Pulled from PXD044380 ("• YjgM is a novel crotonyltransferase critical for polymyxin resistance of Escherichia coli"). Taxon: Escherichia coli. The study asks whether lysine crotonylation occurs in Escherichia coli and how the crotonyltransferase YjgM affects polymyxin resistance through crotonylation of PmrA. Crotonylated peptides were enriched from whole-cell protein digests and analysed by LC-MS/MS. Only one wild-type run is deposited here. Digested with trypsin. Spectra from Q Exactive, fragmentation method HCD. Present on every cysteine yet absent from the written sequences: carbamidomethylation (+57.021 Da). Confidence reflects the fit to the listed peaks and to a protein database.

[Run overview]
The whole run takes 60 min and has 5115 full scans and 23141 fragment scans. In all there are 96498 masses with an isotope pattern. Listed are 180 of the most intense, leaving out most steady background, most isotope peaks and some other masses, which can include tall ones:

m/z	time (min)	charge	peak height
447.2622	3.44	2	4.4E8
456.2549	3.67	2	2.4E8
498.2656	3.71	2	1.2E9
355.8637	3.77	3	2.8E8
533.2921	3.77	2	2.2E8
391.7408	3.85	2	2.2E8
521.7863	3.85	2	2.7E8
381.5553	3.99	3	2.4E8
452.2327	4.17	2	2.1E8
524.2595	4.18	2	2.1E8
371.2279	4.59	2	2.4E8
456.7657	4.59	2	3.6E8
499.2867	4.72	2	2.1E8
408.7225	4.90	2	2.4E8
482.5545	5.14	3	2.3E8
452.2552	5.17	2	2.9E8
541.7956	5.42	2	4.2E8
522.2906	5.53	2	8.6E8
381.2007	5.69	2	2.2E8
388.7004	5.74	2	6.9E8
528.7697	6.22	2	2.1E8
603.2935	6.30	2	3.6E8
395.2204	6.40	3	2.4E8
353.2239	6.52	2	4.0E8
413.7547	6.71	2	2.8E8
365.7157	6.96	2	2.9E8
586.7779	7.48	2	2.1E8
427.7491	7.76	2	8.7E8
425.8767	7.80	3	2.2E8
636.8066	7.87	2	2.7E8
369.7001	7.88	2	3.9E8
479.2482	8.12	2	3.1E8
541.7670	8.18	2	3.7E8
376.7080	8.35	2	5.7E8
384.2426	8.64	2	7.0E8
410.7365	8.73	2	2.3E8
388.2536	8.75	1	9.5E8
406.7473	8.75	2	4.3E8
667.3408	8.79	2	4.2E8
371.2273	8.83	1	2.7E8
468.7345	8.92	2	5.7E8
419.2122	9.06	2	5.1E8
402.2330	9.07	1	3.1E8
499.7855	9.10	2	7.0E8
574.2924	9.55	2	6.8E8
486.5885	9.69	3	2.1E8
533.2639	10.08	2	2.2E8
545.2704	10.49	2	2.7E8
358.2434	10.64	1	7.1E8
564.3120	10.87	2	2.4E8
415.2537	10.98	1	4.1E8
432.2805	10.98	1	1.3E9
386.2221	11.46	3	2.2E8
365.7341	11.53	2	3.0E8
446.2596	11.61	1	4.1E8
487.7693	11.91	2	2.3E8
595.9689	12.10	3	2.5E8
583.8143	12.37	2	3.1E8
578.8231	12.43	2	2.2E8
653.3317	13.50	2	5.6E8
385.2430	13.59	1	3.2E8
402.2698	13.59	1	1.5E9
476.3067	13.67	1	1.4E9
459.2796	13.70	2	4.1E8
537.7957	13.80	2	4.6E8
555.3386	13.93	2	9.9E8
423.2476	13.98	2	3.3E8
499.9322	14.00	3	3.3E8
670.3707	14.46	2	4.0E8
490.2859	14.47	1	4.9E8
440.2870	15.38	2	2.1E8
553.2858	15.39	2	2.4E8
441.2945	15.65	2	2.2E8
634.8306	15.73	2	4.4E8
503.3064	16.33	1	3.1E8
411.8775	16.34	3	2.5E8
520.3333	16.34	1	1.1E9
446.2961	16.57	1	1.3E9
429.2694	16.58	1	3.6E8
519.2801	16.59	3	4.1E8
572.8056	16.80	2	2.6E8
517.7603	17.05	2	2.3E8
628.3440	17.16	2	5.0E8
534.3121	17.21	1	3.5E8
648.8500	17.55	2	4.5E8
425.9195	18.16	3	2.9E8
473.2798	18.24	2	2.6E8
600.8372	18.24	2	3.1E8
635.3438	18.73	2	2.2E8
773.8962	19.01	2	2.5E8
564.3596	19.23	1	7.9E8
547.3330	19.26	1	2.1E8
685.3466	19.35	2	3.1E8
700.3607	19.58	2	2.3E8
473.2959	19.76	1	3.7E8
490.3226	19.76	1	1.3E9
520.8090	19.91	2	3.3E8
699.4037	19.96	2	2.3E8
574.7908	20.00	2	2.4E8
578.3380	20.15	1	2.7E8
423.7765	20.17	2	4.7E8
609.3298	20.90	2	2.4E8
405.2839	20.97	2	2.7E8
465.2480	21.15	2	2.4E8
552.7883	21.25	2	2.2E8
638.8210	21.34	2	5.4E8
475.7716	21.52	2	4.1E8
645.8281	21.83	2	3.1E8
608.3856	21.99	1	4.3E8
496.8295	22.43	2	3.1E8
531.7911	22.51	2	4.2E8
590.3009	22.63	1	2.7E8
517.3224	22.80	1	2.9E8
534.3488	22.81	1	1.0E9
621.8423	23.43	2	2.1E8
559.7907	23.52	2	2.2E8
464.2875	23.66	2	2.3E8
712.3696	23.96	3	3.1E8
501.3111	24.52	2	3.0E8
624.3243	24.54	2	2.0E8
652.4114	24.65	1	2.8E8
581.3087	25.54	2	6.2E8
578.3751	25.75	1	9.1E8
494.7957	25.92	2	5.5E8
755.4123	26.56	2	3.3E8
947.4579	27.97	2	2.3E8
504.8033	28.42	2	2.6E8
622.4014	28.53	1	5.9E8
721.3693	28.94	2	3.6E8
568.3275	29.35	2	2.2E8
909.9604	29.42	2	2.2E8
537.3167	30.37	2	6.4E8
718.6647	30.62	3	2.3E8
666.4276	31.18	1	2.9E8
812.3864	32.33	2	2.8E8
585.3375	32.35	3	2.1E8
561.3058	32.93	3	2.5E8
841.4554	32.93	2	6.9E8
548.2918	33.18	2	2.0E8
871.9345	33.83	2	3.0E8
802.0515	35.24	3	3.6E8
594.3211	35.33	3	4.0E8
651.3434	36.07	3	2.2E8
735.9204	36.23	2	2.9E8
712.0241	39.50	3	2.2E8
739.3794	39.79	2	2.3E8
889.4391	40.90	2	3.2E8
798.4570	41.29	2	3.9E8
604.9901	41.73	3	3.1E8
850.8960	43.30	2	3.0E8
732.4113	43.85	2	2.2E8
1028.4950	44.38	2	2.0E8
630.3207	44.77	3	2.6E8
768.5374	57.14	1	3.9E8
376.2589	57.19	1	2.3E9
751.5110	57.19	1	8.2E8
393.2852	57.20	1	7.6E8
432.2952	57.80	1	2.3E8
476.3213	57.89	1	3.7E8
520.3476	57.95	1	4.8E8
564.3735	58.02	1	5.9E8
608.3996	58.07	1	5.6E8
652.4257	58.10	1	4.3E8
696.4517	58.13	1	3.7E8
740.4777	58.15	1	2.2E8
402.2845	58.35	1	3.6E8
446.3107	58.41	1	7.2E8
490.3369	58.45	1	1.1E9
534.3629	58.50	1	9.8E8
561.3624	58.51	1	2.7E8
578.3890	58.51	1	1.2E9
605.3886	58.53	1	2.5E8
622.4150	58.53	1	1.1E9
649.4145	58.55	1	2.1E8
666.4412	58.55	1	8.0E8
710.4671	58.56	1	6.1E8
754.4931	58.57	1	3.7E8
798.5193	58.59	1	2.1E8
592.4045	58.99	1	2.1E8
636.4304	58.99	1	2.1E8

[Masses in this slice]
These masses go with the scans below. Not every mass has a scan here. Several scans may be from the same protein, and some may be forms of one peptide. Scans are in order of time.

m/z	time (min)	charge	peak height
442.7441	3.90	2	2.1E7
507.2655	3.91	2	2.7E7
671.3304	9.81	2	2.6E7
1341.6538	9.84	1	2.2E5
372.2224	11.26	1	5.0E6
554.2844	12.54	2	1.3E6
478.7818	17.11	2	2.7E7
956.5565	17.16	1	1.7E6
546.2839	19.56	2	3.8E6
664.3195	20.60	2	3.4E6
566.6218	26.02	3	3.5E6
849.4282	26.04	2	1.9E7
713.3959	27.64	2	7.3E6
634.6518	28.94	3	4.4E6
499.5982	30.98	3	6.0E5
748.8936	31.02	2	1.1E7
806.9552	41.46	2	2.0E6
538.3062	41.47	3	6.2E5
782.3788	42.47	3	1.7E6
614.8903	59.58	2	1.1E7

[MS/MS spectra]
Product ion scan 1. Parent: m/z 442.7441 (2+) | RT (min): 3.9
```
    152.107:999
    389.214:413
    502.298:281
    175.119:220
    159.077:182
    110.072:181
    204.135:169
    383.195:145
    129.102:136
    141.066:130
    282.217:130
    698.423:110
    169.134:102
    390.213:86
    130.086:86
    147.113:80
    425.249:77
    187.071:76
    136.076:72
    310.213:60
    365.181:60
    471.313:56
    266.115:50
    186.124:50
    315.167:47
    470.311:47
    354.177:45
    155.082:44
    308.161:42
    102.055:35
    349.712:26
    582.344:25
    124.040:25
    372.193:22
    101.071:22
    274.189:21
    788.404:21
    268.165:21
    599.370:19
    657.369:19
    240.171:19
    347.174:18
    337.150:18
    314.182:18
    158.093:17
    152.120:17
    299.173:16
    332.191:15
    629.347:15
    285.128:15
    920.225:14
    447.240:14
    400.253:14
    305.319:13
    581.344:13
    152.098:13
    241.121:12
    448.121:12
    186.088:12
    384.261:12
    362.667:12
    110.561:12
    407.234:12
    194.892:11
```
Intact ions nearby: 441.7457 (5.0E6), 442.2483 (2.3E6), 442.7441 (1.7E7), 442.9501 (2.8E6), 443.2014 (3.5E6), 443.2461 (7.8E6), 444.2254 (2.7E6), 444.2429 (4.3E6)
Explained peaks: y4 = 389.214; y5 = 502.298; a2 = 159.077; y2 = 204.135; b3 = 383.195; y1-H2O = 129.102; y6 = 698.423; y1-NH3 = 130.086; y1 = 147.113; b2 = 187.071; b3-H2O = 365.181; y2-H2O = 186.124; y3-NH3 = 315.167; Imm-E = 102.055; y6(2+) = 349.712; Imm-Q = 101.071; y3-H2O = 314.182; IGQ internal = 299.173; y3 = 332.191
What it could be:
1) GEK[+68.0262]IGQGK: high, 99%
Protein: Protein RecA (recA, P0A7G8)

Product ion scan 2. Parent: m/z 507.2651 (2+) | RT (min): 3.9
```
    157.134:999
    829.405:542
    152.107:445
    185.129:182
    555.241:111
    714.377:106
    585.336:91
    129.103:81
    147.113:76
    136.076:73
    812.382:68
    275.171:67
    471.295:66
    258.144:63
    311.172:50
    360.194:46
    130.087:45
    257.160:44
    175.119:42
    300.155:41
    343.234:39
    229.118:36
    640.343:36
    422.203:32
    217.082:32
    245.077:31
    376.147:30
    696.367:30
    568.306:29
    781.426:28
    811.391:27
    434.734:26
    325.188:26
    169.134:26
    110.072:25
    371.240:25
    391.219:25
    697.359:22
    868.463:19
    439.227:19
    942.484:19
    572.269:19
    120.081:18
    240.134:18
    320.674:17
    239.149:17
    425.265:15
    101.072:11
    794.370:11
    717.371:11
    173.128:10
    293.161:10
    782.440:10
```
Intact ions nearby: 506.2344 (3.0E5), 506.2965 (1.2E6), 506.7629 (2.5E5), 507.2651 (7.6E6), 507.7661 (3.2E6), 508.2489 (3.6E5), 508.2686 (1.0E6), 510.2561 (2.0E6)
Explained peaks: a2 = 157.134; y6 = 829.405; b2 = 185.129; DENK[+68.0262] internal = 555.241; y5 = 714.377; y4 = 585.336; y1-H2O = 129.103; y1 = 147.113; y6-NH3 = 812.382; y2 = 275.171; y3 = 471.295; y2-NH3 = 258.144; NK[+68.0262] internal = 311.172; y1-NH3 = 130.087; y2-H2O = 257.160; b3 = 300.155; ID internal = 229.118; DE-CO internal = 217.082; DE internal = 245.077; y5-H2O = 696.367; y4-NH3 = 568.306; y6-H2O = 811.391; K[+68.0262]Q internal = 325.188; y5-NH3 = 697.359; NK[+68.0262]Q internal = 439.227; y7 = 942.484; Imm-Q = 101.072
What it could be:
1) AIDENK[+68.0262]QK: high, 99%
Protein: Protein RecA (recA, P0A7G8)

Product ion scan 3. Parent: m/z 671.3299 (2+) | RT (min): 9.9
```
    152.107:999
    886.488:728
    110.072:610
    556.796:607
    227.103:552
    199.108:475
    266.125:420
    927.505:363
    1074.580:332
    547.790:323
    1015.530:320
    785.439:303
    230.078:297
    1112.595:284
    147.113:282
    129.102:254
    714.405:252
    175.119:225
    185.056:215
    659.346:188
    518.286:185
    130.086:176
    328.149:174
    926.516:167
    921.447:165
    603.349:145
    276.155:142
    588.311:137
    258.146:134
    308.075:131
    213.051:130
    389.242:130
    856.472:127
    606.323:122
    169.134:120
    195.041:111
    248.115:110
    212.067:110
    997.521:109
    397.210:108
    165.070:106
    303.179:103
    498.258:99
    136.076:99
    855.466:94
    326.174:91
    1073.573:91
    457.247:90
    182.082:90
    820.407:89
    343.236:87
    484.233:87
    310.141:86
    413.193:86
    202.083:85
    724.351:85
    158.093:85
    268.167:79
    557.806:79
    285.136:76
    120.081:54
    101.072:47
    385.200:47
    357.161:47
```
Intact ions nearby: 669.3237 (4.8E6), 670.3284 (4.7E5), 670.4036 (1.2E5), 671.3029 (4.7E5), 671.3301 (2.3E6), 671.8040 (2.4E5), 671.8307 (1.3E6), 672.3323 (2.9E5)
Explained peaks: y7 = 886.488; y9(2+) = 556.796; y9-H2O(2+) = 547.790; y8 = 1015.530; y6 = 785.439; b2 = 230.078; y9 = 1112.595; y1 = 147.113; y1-H2O = 129.102; y5 = 714.405; y4 = 518.286; y1-NH3 = 130.086; PET internal = 328.149; y2 = 276.155; y2-H2O = 258.146; b2-NH3 = 213.051; y3 = 389.242; b2-H2O = 212.067; y8-H2O = 997.521; AK[+68.0262]E internal = 397.210; ETAK[+68.0262] internal = 498.258; PET-H2O internal = 310.141; a2 = 202.083; PETAK[+68.0262]E internal = 724.351
What it could be:
1) DNPETAK[+68.0262]EIEK: high, 99%
Protein: Protein RecA (recA, P0A7G8)

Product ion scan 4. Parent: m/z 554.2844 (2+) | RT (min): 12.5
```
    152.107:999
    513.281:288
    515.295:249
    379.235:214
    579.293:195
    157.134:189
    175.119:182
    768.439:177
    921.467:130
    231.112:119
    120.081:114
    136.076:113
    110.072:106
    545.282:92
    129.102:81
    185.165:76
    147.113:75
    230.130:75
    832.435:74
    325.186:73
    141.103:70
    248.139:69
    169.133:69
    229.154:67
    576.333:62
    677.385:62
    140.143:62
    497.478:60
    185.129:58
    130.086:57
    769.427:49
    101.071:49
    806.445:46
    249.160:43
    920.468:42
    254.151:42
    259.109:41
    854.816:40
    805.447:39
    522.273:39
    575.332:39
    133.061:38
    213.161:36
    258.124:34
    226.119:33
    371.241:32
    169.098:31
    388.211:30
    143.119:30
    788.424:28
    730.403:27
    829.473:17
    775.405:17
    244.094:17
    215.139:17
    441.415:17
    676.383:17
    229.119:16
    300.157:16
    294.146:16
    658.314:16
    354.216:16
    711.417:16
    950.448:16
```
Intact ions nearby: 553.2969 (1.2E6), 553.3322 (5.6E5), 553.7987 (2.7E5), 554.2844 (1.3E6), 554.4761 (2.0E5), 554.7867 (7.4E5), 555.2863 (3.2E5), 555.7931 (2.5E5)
Explained peaks: y5-CH4SO = 515.295; y5 = 579.293; y1 = 175.119; y7-CH4SO = 768.439; Imm-F = 120.081; precursor-H2O(2+) = 545.282; y7 = 832.435; a2 = 248.139; a1 = 101.071; b2-NH3 = 259.109; y4 = 522.273; b2-H2O = 258.124; y3-CH4SO = 371.241; y6(2+) = 388.211; y6-CH4SO = 711.417
What it could be:
1) QFGK[+68.0262]GSIM[+15.9949]R: high, 99%
Protein: Protein RecA (recA, P0A7G8)

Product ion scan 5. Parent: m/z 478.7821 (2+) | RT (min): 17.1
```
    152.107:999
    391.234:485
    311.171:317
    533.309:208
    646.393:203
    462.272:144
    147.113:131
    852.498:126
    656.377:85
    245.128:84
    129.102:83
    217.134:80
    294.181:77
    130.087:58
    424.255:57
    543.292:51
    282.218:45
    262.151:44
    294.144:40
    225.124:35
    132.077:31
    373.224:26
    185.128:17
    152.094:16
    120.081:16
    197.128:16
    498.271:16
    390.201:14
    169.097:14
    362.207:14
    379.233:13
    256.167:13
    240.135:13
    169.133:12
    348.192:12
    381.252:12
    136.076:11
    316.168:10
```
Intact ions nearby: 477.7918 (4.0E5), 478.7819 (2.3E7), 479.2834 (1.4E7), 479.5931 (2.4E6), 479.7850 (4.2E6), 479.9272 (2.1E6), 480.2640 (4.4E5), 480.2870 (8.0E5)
Explained peaks: y3 = 391.234; b2 = 311.171; y5 = 533.309; y6 = 646.393; y4 = 462.272; y1 = 147.113; PF internal = 245.128; y1-H2O = 129.102; PF-CO internal = 217.134; y2 = 294.181; y1-NH3 = 130.087; b3 = 424.255; b2-NH3 = 294.144; y3-H2O = 373.224; IA internal = 185.128; Imm-F = 120.081; AP internal = 169.097; IAA internal = 256.167; AAP internal = 240.135; K[+68.0262]IA internal = 381.252; APF internal = 316.168
What it could be:
1) NK[+68.0262]IAAPFK: high, 99%
Protein: Protein RecA (recA, P0A7G8)

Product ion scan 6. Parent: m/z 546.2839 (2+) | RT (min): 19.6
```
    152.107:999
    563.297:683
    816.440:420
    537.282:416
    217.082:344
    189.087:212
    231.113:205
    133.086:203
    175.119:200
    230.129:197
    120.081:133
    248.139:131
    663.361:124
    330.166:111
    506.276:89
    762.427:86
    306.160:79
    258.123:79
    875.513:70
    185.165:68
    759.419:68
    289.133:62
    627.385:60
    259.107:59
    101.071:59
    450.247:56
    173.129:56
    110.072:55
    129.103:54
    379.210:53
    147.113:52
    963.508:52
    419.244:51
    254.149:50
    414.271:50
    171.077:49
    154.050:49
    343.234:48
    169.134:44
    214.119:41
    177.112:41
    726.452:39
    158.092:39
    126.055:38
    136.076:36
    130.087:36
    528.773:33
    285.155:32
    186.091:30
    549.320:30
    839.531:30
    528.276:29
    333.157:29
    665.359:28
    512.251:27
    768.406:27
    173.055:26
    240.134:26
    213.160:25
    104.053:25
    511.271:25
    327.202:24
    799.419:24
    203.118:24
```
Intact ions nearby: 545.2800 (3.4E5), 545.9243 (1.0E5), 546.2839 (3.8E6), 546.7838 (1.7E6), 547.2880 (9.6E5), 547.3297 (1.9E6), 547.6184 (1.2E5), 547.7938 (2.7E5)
Relative to scan 4, this peptide measures about 16.00 Da lighter. The peaks in common include that scan's y1. Shifted by that mass: that scan's y4 to 506.276, y5 to 563.297, y7 to 816.440.
Explained peaks: y5 = 563.297; y7 = 816.440; precursor-H2O(2+) = 537.282; y1 = 175.119; Imm-F = 120.081; a2 = 248.139; y4 = 506.276; y2 = 306.160; b2-H2O = 258.123; y6 = 759.419; y2-NH3 = 289.133; b2-NH3 = 259.107; a1 = 101.071; y8 = 963.508; y3 = 419.244; GK[+68.0262] internal = 254.149; y1-NH3 = 158.092; b3 = 333.157; b4-NH3 = 512.251; b7-H2O = 768.406; Imm-M = 104.053; b4-H2O = 511.271; y7-NH3 = 799.419
What it could be:
1) QFGK[+68.0262]GSIMR: fairly high, 90%
Protein: Protein RecA (recA, P0A7G8)

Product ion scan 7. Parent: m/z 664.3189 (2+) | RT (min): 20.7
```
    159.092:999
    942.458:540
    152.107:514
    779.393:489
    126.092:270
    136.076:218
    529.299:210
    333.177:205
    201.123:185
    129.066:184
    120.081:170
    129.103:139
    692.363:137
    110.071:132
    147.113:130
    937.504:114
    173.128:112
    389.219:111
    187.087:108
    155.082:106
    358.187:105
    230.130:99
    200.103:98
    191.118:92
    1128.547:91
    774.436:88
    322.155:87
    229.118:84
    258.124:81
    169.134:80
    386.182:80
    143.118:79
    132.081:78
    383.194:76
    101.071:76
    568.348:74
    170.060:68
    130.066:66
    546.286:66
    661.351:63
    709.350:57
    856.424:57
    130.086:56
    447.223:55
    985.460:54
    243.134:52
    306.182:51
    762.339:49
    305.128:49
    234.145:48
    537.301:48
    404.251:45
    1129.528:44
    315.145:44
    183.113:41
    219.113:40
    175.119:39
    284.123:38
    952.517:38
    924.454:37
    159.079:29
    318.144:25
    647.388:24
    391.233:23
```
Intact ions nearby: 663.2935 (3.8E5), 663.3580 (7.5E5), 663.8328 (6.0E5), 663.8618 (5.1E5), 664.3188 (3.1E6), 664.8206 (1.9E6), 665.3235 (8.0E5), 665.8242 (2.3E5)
Explained peaks: Imm-W = 159.092; y7 = 942.458; y6 = 779.393; Imm-Y = 136.076; y4 = 529.299; y3 = 333.177; b2 = 129.066; y1-H2O = 129.103; y5 = 692.363; y1 = 147.113; a4 = 358.187; AW-CO internal = 230.130; b3 = 200.103; y8 = 1128.547; AW internal = 258.124; b4 = 386.182; K[+68.0262]GE internal = 383.194; a2 = 101.071; y1-NH3 = 130.086; SYK[+68.0262] internal = 447.223; GAW internal = 315.145; y7-H2O = 924.454
What it could be:
1) AGAWYSYK[+68.0262]GEK: high, 99%
Protein: Protein RecA (recA, P0A7G8)

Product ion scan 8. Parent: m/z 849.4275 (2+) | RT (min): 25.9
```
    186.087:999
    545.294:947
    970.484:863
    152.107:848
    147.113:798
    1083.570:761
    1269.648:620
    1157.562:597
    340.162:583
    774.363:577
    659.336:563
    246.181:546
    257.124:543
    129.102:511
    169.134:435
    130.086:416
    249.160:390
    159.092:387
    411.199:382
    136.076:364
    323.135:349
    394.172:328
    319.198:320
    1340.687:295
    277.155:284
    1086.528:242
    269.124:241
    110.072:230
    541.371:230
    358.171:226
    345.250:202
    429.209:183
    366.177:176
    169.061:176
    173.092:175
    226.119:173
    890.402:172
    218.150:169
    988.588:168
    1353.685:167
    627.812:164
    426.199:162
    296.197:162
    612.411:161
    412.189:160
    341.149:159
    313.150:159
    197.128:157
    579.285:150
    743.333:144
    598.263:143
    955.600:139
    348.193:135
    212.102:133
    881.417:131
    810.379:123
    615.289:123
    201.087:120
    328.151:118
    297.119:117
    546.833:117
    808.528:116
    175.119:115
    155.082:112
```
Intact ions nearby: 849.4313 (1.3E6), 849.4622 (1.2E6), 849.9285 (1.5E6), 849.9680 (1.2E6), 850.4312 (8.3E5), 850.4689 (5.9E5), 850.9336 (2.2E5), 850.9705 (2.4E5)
Explained peaks: b2 = 186.087; y5 = 545.294; y8 = 970.484; y1 = 147.113; y9 = 1083.570; y10 = 1269.648; b4-H2O = 340.162; y7 = 774.363; y6 = 659.336; b3 = 257.124; y1-H2O = 129.102; y1-NH3 = 130.086; Imm-W = 159.092; b5-H2O = 411.199; y3 = 319.198; y11 = 1340.687; b4 = 358.171; b5 = 429.209; b2-NH3 = 169.061; AT internal = 173.092; y2 = 218.150; K[+68.0262]DN internal = 426.199; b4-NH3 = 341.149; b6-NH3 = 598.263; NP internal = 212.102; b6 = 615.289; PET internal = 328.151; AT-H2O internal = 155.082
What it could be:
1) ANATAWLK[+68.0262]DNPETAK: high, 99%
Protein: Protein RecA (recA, P0A7G8)

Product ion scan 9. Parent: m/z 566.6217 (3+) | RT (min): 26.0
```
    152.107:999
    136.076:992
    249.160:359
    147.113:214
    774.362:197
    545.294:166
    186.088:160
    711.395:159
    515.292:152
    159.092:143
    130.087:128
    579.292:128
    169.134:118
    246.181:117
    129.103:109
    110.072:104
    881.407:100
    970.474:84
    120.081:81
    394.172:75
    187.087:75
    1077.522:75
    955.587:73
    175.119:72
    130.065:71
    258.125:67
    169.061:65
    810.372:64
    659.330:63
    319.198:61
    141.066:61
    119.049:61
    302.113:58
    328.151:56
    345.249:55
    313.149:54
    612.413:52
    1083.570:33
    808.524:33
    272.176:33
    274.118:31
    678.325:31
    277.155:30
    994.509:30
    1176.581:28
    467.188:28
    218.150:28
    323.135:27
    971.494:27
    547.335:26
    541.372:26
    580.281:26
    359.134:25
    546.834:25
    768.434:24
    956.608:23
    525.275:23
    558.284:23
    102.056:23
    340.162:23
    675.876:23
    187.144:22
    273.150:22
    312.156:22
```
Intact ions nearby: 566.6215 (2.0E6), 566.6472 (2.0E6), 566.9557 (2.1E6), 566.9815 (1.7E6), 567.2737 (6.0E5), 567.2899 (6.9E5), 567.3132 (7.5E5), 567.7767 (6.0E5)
The same neutral mass as scan 8, at another charge and at about the same time. Recurring here: that scan's y1, y2, y3, y5, y6, y7, y8 and y9.
Explained peaks: y1 = 147.113; y7 = 774.362; y5 = 545.294; b2 = 186.088; Imm-W = 159.092; y1-NH3 = 130.087; y1-H2O = 129.103; y8 = 970.474; b2-NH3 = 169.061; y6 = 659.330; y3 = 319.198; PET internal = 328.151; y9 = 1083.570; y2 = 218.150; Imm-E = 102.056; b4-H2O = 340.162; y5(2+) = 273.150
What it could be:
1) ANATAWLK[+68.0262]DNPETAK: high, 99%
Protein: Protein RecA (recA, P0A7G8)

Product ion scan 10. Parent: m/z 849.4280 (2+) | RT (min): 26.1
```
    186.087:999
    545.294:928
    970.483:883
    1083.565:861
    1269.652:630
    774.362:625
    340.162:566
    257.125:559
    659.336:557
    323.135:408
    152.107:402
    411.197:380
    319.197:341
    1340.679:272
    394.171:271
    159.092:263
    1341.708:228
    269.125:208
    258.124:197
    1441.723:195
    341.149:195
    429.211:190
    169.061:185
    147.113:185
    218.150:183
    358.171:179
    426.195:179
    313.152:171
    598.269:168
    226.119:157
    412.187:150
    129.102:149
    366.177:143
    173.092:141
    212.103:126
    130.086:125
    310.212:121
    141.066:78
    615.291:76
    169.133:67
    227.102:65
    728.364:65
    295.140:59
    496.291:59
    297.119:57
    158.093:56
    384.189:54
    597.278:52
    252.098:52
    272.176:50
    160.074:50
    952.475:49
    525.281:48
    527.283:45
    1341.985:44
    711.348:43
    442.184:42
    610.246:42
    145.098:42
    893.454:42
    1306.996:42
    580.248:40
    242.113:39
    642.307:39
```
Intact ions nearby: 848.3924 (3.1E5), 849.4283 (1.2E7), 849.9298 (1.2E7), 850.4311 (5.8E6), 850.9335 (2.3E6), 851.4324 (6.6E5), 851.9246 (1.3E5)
The same precursor as scan 8 and at about the same time. Recurring here: that scan's y3, y5, y6, y7, y8, y9, y10 and y11.
Explained peaks: b2 = 186.087; y5 = 545.294; y8 = 970.483; y9 = 1083.565; y10 = 1269.652; y7 = 774.362; b4-H2O = 340.162; b3 = 257.125; y6 = 659.336; b5-H2O = 411.197; y3 = 319.197; y11 = 1340.679; Imm-W = 159.092; AW internal = 258.124; y12 = 1441.723; b4-NH3 = 341.149; b5 = 429.211; b2-NH3 = 169.061; y1 = 147.113; y2 = 218.150; b4 = 358.171; K[+68.0262]DN internal = 426.195; b6-NH3 = 598.269; b5-NH3 = 412.187; y1-H2O = 129.102; AT internal = 173.092; NP internal = 212.103; y1-NH3 = 130.086; LK[+68.0262] internal = 310.212; b6 = 615.291; PE internal = 227.102; b7 = 728.364; WLK[+68.0262] internal = 496.291; a2 = 158.093; b6-H2O = 597.278; y8-H2O = 952.475; y5-H2O = 527.283; b7-NH3 = 711.348; AT-CO internal = 145.098; y6-NH3 = 642.307
What it could be:
1) ANATAWLK[+68.0262]DNPETAK: high, 99%
Protein: Protein RecA (recA, P0A7G8)

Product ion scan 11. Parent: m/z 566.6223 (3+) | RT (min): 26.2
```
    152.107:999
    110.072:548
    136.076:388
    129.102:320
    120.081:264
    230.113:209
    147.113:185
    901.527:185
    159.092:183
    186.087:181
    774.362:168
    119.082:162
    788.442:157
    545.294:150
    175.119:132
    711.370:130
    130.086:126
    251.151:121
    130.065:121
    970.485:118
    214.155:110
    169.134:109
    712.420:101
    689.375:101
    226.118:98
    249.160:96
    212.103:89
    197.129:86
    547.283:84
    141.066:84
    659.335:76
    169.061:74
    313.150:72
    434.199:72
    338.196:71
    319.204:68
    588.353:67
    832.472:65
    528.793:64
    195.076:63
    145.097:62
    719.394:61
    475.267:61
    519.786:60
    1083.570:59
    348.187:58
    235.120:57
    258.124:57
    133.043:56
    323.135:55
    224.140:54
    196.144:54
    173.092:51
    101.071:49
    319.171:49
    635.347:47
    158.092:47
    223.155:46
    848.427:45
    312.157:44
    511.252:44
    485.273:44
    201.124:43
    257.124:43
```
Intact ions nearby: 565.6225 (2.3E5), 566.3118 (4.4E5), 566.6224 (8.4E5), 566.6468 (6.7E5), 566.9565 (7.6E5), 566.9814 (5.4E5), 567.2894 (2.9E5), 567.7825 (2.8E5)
The same precursor as scan 9 and at about the same time. The peaks in common include that scan's b2, y1, y5, y6, y7, y8 and y9.
Explained peaks: y1-H2O = 129.102; y1 = 147.113; Imm-W = 159.092; b2 = 186.087; y7 = 774.362; y5 = 545.294; y1-NH3 = 130.086; y8 = 970.485; y6 = 659.335; b2-NH3 = 169.061; y9 = 1083.570; a2 = 158.092; y2-NH3 = 201.124; b3 = 257.124
What it could be:
1) ANATAWLK[+68.0262]DNPETAK: high, 99%
Protein: Protein RecA (recA, P0A7G8)
Probable second peptide in the scan: QLLHLMIHSLYSNK, 3+, precursor 566.31. Ions: y3 = 348.187; y4 = 511.252; y6 = 711.370; y7 = 848.427

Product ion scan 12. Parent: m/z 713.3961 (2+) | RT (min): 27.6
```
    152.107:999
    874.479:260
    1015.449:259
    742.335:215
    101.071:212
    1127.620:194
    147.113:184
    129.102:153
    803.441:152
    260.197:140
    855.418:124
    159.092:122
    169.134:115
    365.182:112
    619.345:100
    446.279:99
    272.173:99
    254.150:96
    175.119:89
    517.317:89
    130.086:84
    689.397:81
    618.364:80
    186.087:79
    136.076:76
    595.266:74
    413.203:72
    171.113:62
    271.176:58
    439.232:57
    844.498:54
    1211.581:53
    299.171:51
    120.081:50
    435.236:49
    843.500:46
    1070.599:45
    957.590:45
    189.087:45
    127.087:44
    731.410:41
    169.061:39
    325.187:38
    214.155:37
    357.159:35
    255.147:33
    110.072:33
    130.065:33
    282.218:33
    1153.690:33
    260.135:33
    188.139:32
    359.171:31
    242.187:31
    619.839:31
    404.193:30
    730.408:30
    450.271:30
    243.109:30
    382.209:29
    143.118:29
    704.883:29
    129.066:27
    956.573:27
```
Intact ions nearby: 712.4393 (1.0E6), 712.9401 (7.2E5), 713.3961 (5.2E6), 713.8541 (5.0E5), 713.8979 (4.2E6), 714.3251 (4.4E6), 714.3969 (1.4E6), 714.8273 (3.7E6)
Explained peaks: y8 = 874.479; Imm-Q = 101.071; y10 = 1127.620; y1 = 147.113; y1-H2O = 129.102; y7 = 803.441; y2 = 260.197; Imm-W = 159.092; y3 = 446.279; y4 = 517.317; y1-NH3 = 130.086; y6 = 689.397; y5 = 618.364; b2 = 171.113; a3 = 271.176; GQGK[+68.0262] internal = 439.232; b3 = 299.171; y9 = 1070.599; GK[+68.0262]A internal = 325.187; TAW internal = 359.171; y2-H2O = 242.187; GQG internal = 243.109; QGK[+68.0262] internal = 382.209; a2 = 143.118; precursor-NH3(2+) = 704.883
What it could be:
1) IGQGK[+68.0262]ANATAWLK: high, 99%
Protein: Protein RecA (recA, P0A7G8)

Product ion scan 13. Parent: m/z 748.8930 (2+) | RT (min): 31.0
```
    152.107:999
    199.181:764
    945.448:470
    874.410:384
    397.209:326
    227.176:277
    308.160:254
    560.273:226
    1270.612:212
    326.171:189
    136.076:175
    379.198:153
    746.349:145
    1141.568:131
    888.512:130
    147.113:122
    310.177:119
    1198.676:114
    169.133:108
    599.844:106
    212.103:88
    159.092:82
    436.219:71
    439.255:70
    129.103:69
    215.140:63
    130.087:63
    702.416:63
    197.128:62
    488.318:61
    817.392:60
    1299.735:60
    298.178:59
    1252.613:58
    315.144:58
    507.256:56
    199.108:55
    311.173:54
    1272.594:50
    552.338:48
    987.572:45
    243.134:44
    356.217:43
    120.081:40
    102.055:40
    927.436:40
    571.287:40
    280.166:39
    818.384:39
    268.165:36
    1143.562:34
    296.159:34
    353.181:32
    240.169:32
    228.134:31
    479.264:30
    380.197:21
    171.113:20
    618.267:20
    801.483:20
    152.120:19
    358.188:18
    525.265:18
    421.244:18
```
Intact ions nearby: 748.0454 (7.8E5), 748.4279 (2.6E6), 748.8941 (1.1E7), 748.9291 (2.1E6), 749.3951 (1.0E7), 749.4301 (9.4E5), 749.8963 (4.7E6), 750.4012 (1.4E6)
Explained peaks: a2 = 199.181; y8 = 945.448; y7 = 874.410; y3 = 397.209; b2 = 227.176; EK[+68.0262]-H2O internal = 308.160; y4 = 560.273; y10 = 1270.612; EK[+68.0262] internal = 326.171; Imm-Y = 136.076; y3-H2O = 379.198; y5 = 746.349; y9 = 1141.568; y1 = 147.113; y2 = 310.177; Imm-W = 159.092; IEK[+68.0262] internal = 439.255; y1-H2O = 129.103; IE-CO internal = 215.140; y1-NH3 = 130.087; y6 = 817.392; GAW internal = 315.144; b4 = 552.338; IE internal = 243.134; b3 = 356.217; Imm-E = 102.055; y8-H2O = 927.436; y9(2+) = 571.287; K[+68.0262]A internal = 268.165; K[+68.0262]A-CO internal = 240.169; IEK[+68.0262]-H2O internal = 421.244
What it could be:
1) LIEK[+68.0262]AGAWYSYK: high, 99%
Protein: Protein RecA (recA, P0A7G8)
Probable second peptide in the scan: VPTPNVSVVDLTVR, 2+, precursor 748.43. Ions: b2 = 197.128; b3 = 298.178; y4 = 488.318; y6 = 702.416; y7 = 801.483; y8 = 888.512; y11 = 1198.676; y12 = 1299.735

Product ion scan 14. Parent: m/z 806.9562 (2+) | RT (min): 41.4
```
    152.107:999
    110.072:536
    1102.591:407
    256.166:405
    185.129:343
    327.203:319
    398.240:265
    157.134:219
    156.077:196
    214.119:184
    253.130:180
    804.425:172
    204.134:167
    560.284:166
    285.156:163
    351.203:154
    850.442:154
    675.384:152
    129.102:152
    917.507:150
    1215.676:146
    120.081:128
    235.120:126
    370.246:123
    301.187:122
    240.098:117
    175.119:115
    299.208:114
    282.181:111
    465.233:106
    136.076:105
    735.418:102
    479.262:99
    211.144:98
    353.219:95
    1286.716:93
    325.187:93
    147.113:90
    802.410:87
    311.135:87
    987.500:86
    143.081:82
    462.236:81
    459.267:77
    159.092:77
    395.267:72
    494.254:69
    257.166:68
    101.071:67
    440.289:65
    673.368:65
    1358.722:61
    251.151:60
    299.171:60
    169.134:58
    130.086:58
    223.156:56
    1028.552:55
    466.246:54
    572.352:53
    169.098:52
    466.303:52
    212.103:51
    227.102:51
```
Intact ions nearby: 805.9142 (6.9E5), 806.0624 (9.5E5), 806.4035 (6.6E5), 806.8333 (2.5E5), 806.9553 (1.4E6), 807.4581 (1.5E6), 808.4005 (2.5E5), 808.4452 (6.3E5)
Explained peaks: y9 = 1102.591; b3 = 256.166; b2 = 185.129; b4 = 327.203; b5 = 398.240; a2 = 157.134; AAA internal = 214.119; y6 = 804.425; y2 = 204.134; y3 = 351.203; y5 = 675.384; y1-H2O = 129.102; y7 = 917.507; y10 = 1215.676; Imm-F = 120.081; a5 = 370.246; a4 = 299.208; y4 = 479.262; y11 = 1286.716; y1 = 147.113; y4-NH3 = 462.236; Imm-Q = 101.071; LGQ internal = 299.171; y1-NH3 = 130.086; y8-NH3 = 1028.552
What it could be:
1) ALAAALGQIEK[+68.0262]QFGK: high, 99%
Protein: Protein RecA (recA, P0A7G8)

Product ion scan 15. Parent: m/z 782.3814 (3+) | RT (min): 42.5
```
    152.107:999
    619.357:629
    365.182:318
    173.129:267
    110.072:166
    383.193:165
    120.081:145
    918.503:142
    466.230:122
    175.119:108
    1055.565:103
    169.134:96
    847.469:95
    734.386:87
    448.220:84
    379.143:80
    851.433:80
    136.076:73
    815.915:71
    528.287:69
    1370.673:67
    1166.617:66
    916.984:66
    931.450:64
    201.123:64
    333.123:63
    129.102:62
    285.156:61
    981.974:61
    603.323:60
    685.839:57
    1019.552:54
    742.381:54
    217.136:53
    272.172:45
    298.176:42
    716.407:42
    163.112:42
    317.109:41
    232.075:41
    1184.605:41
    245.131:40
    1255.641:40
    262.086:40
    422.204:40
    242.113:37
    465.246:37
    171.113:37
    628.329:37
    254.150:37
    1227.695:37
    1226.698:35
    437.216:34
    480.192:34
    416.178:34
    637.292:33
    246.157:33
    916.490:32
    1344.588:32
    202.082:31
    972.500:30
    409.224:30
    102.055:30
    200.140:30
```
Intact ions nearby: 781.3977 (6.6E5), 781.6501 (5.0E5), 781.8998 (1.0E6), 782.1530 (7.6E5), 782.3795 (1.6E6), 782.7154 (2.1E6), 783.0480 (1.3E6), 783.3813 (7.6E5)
Explained peaks: y5 = 619.357; b3-H2O = 365.182; Imm-H = 110.072; b3 = 383.193; Imm-F = 120.081; y8 = 918.503; b4-H2O = 466.230; y1 = 175.119; y9 = 1055.565; y7 = 847.469; y6 = 734.386; CAF internal = 379.143; y15(2+) = 851.433; Imm-Y = 136.076; y14(2+) = 815.915; y9(2+) = 528.287; y12 = 1370.673; y16(2+) = 931.450; TCA internal = 333.123; y17(2+) = 981.974; y12(2+) = 685.839; y13(2+) = 742.381; K[+68.0262]T internal = 298.176; CA internal = 232.075; y10 = 1184.605; y11 = 1255.641; TC internal = 262.086; y11(2+) = 628.329; GK[+68.0262] internal = 254.150; HALD internal = 437.216; TCAF internal = 480.192; y2 = 246.157; y3 = 409.224; a1 = 102.055
What it could be:
1) EGK[+68.0262]TCAFIDAEHALDPIYAR: high, 99%
Protein: Protein RecA (recA, P0A7G8)

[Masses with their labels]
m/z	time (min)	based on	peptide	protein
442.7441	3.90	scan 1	GEK[+68.0262]IGQGK	recA
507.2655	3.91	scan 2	AIDENK[+68.0262]QK	recA
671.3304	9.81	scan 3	DNPETAK[+68.0262]EIEK	recA
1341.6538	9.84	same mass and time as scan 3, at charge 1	DNPETAK[+68.0262]EIEK	recA
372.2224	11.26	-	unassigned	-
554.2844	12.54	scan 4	QFGK[+68.0262]GSIM[+15.9949]R	recA
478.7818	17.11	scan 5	NK[+68.0262]IAAPFK	recA
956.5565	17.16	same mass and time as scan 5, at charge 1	NK[+68.0262]IAAPFK	recA
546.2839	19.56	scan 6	QFGK[+68.0262]GSIMR	recA
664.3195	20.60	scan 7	AGAWYSYK[+68.0262]GEK	recA
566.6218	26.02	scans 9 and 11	ANATAWLK[+68.0262]DNPETAK	recA
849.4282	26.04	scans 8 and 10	ANATAWLK[+68.0262]DNPETAK	recA
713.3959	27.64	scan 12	IGQGK[+68.0262]ANATAWLK	recA
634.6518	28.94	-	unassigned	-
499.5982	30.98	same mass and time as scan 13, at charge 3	LIEK[+68.0262]AGAWYSYK	recA
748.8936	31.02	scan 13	LIEK[+68.0262]AGAWYSYK	recA
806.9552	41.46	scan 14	ALAAALGQIEK[+68.0262]QFGK	recA
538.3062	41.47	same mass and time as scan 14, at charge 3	ALAAALGQIEK[+68.0262]QFGK	recA
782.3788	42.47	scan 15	EGK[+68.0262]TCAFIDAEHALDPIYAR	recA
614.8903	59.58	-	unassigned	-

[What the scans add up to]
- Scans 1, 2, 3, 4, 5, 6, 7, 8, 9, 10, 11, 12, 13, 14 and 15: 11 peptides of Protein RecA (recA, P0A7G8). These scans cover residues 2-29, 87-106, 250-257 and 284-322 of its 353 residues.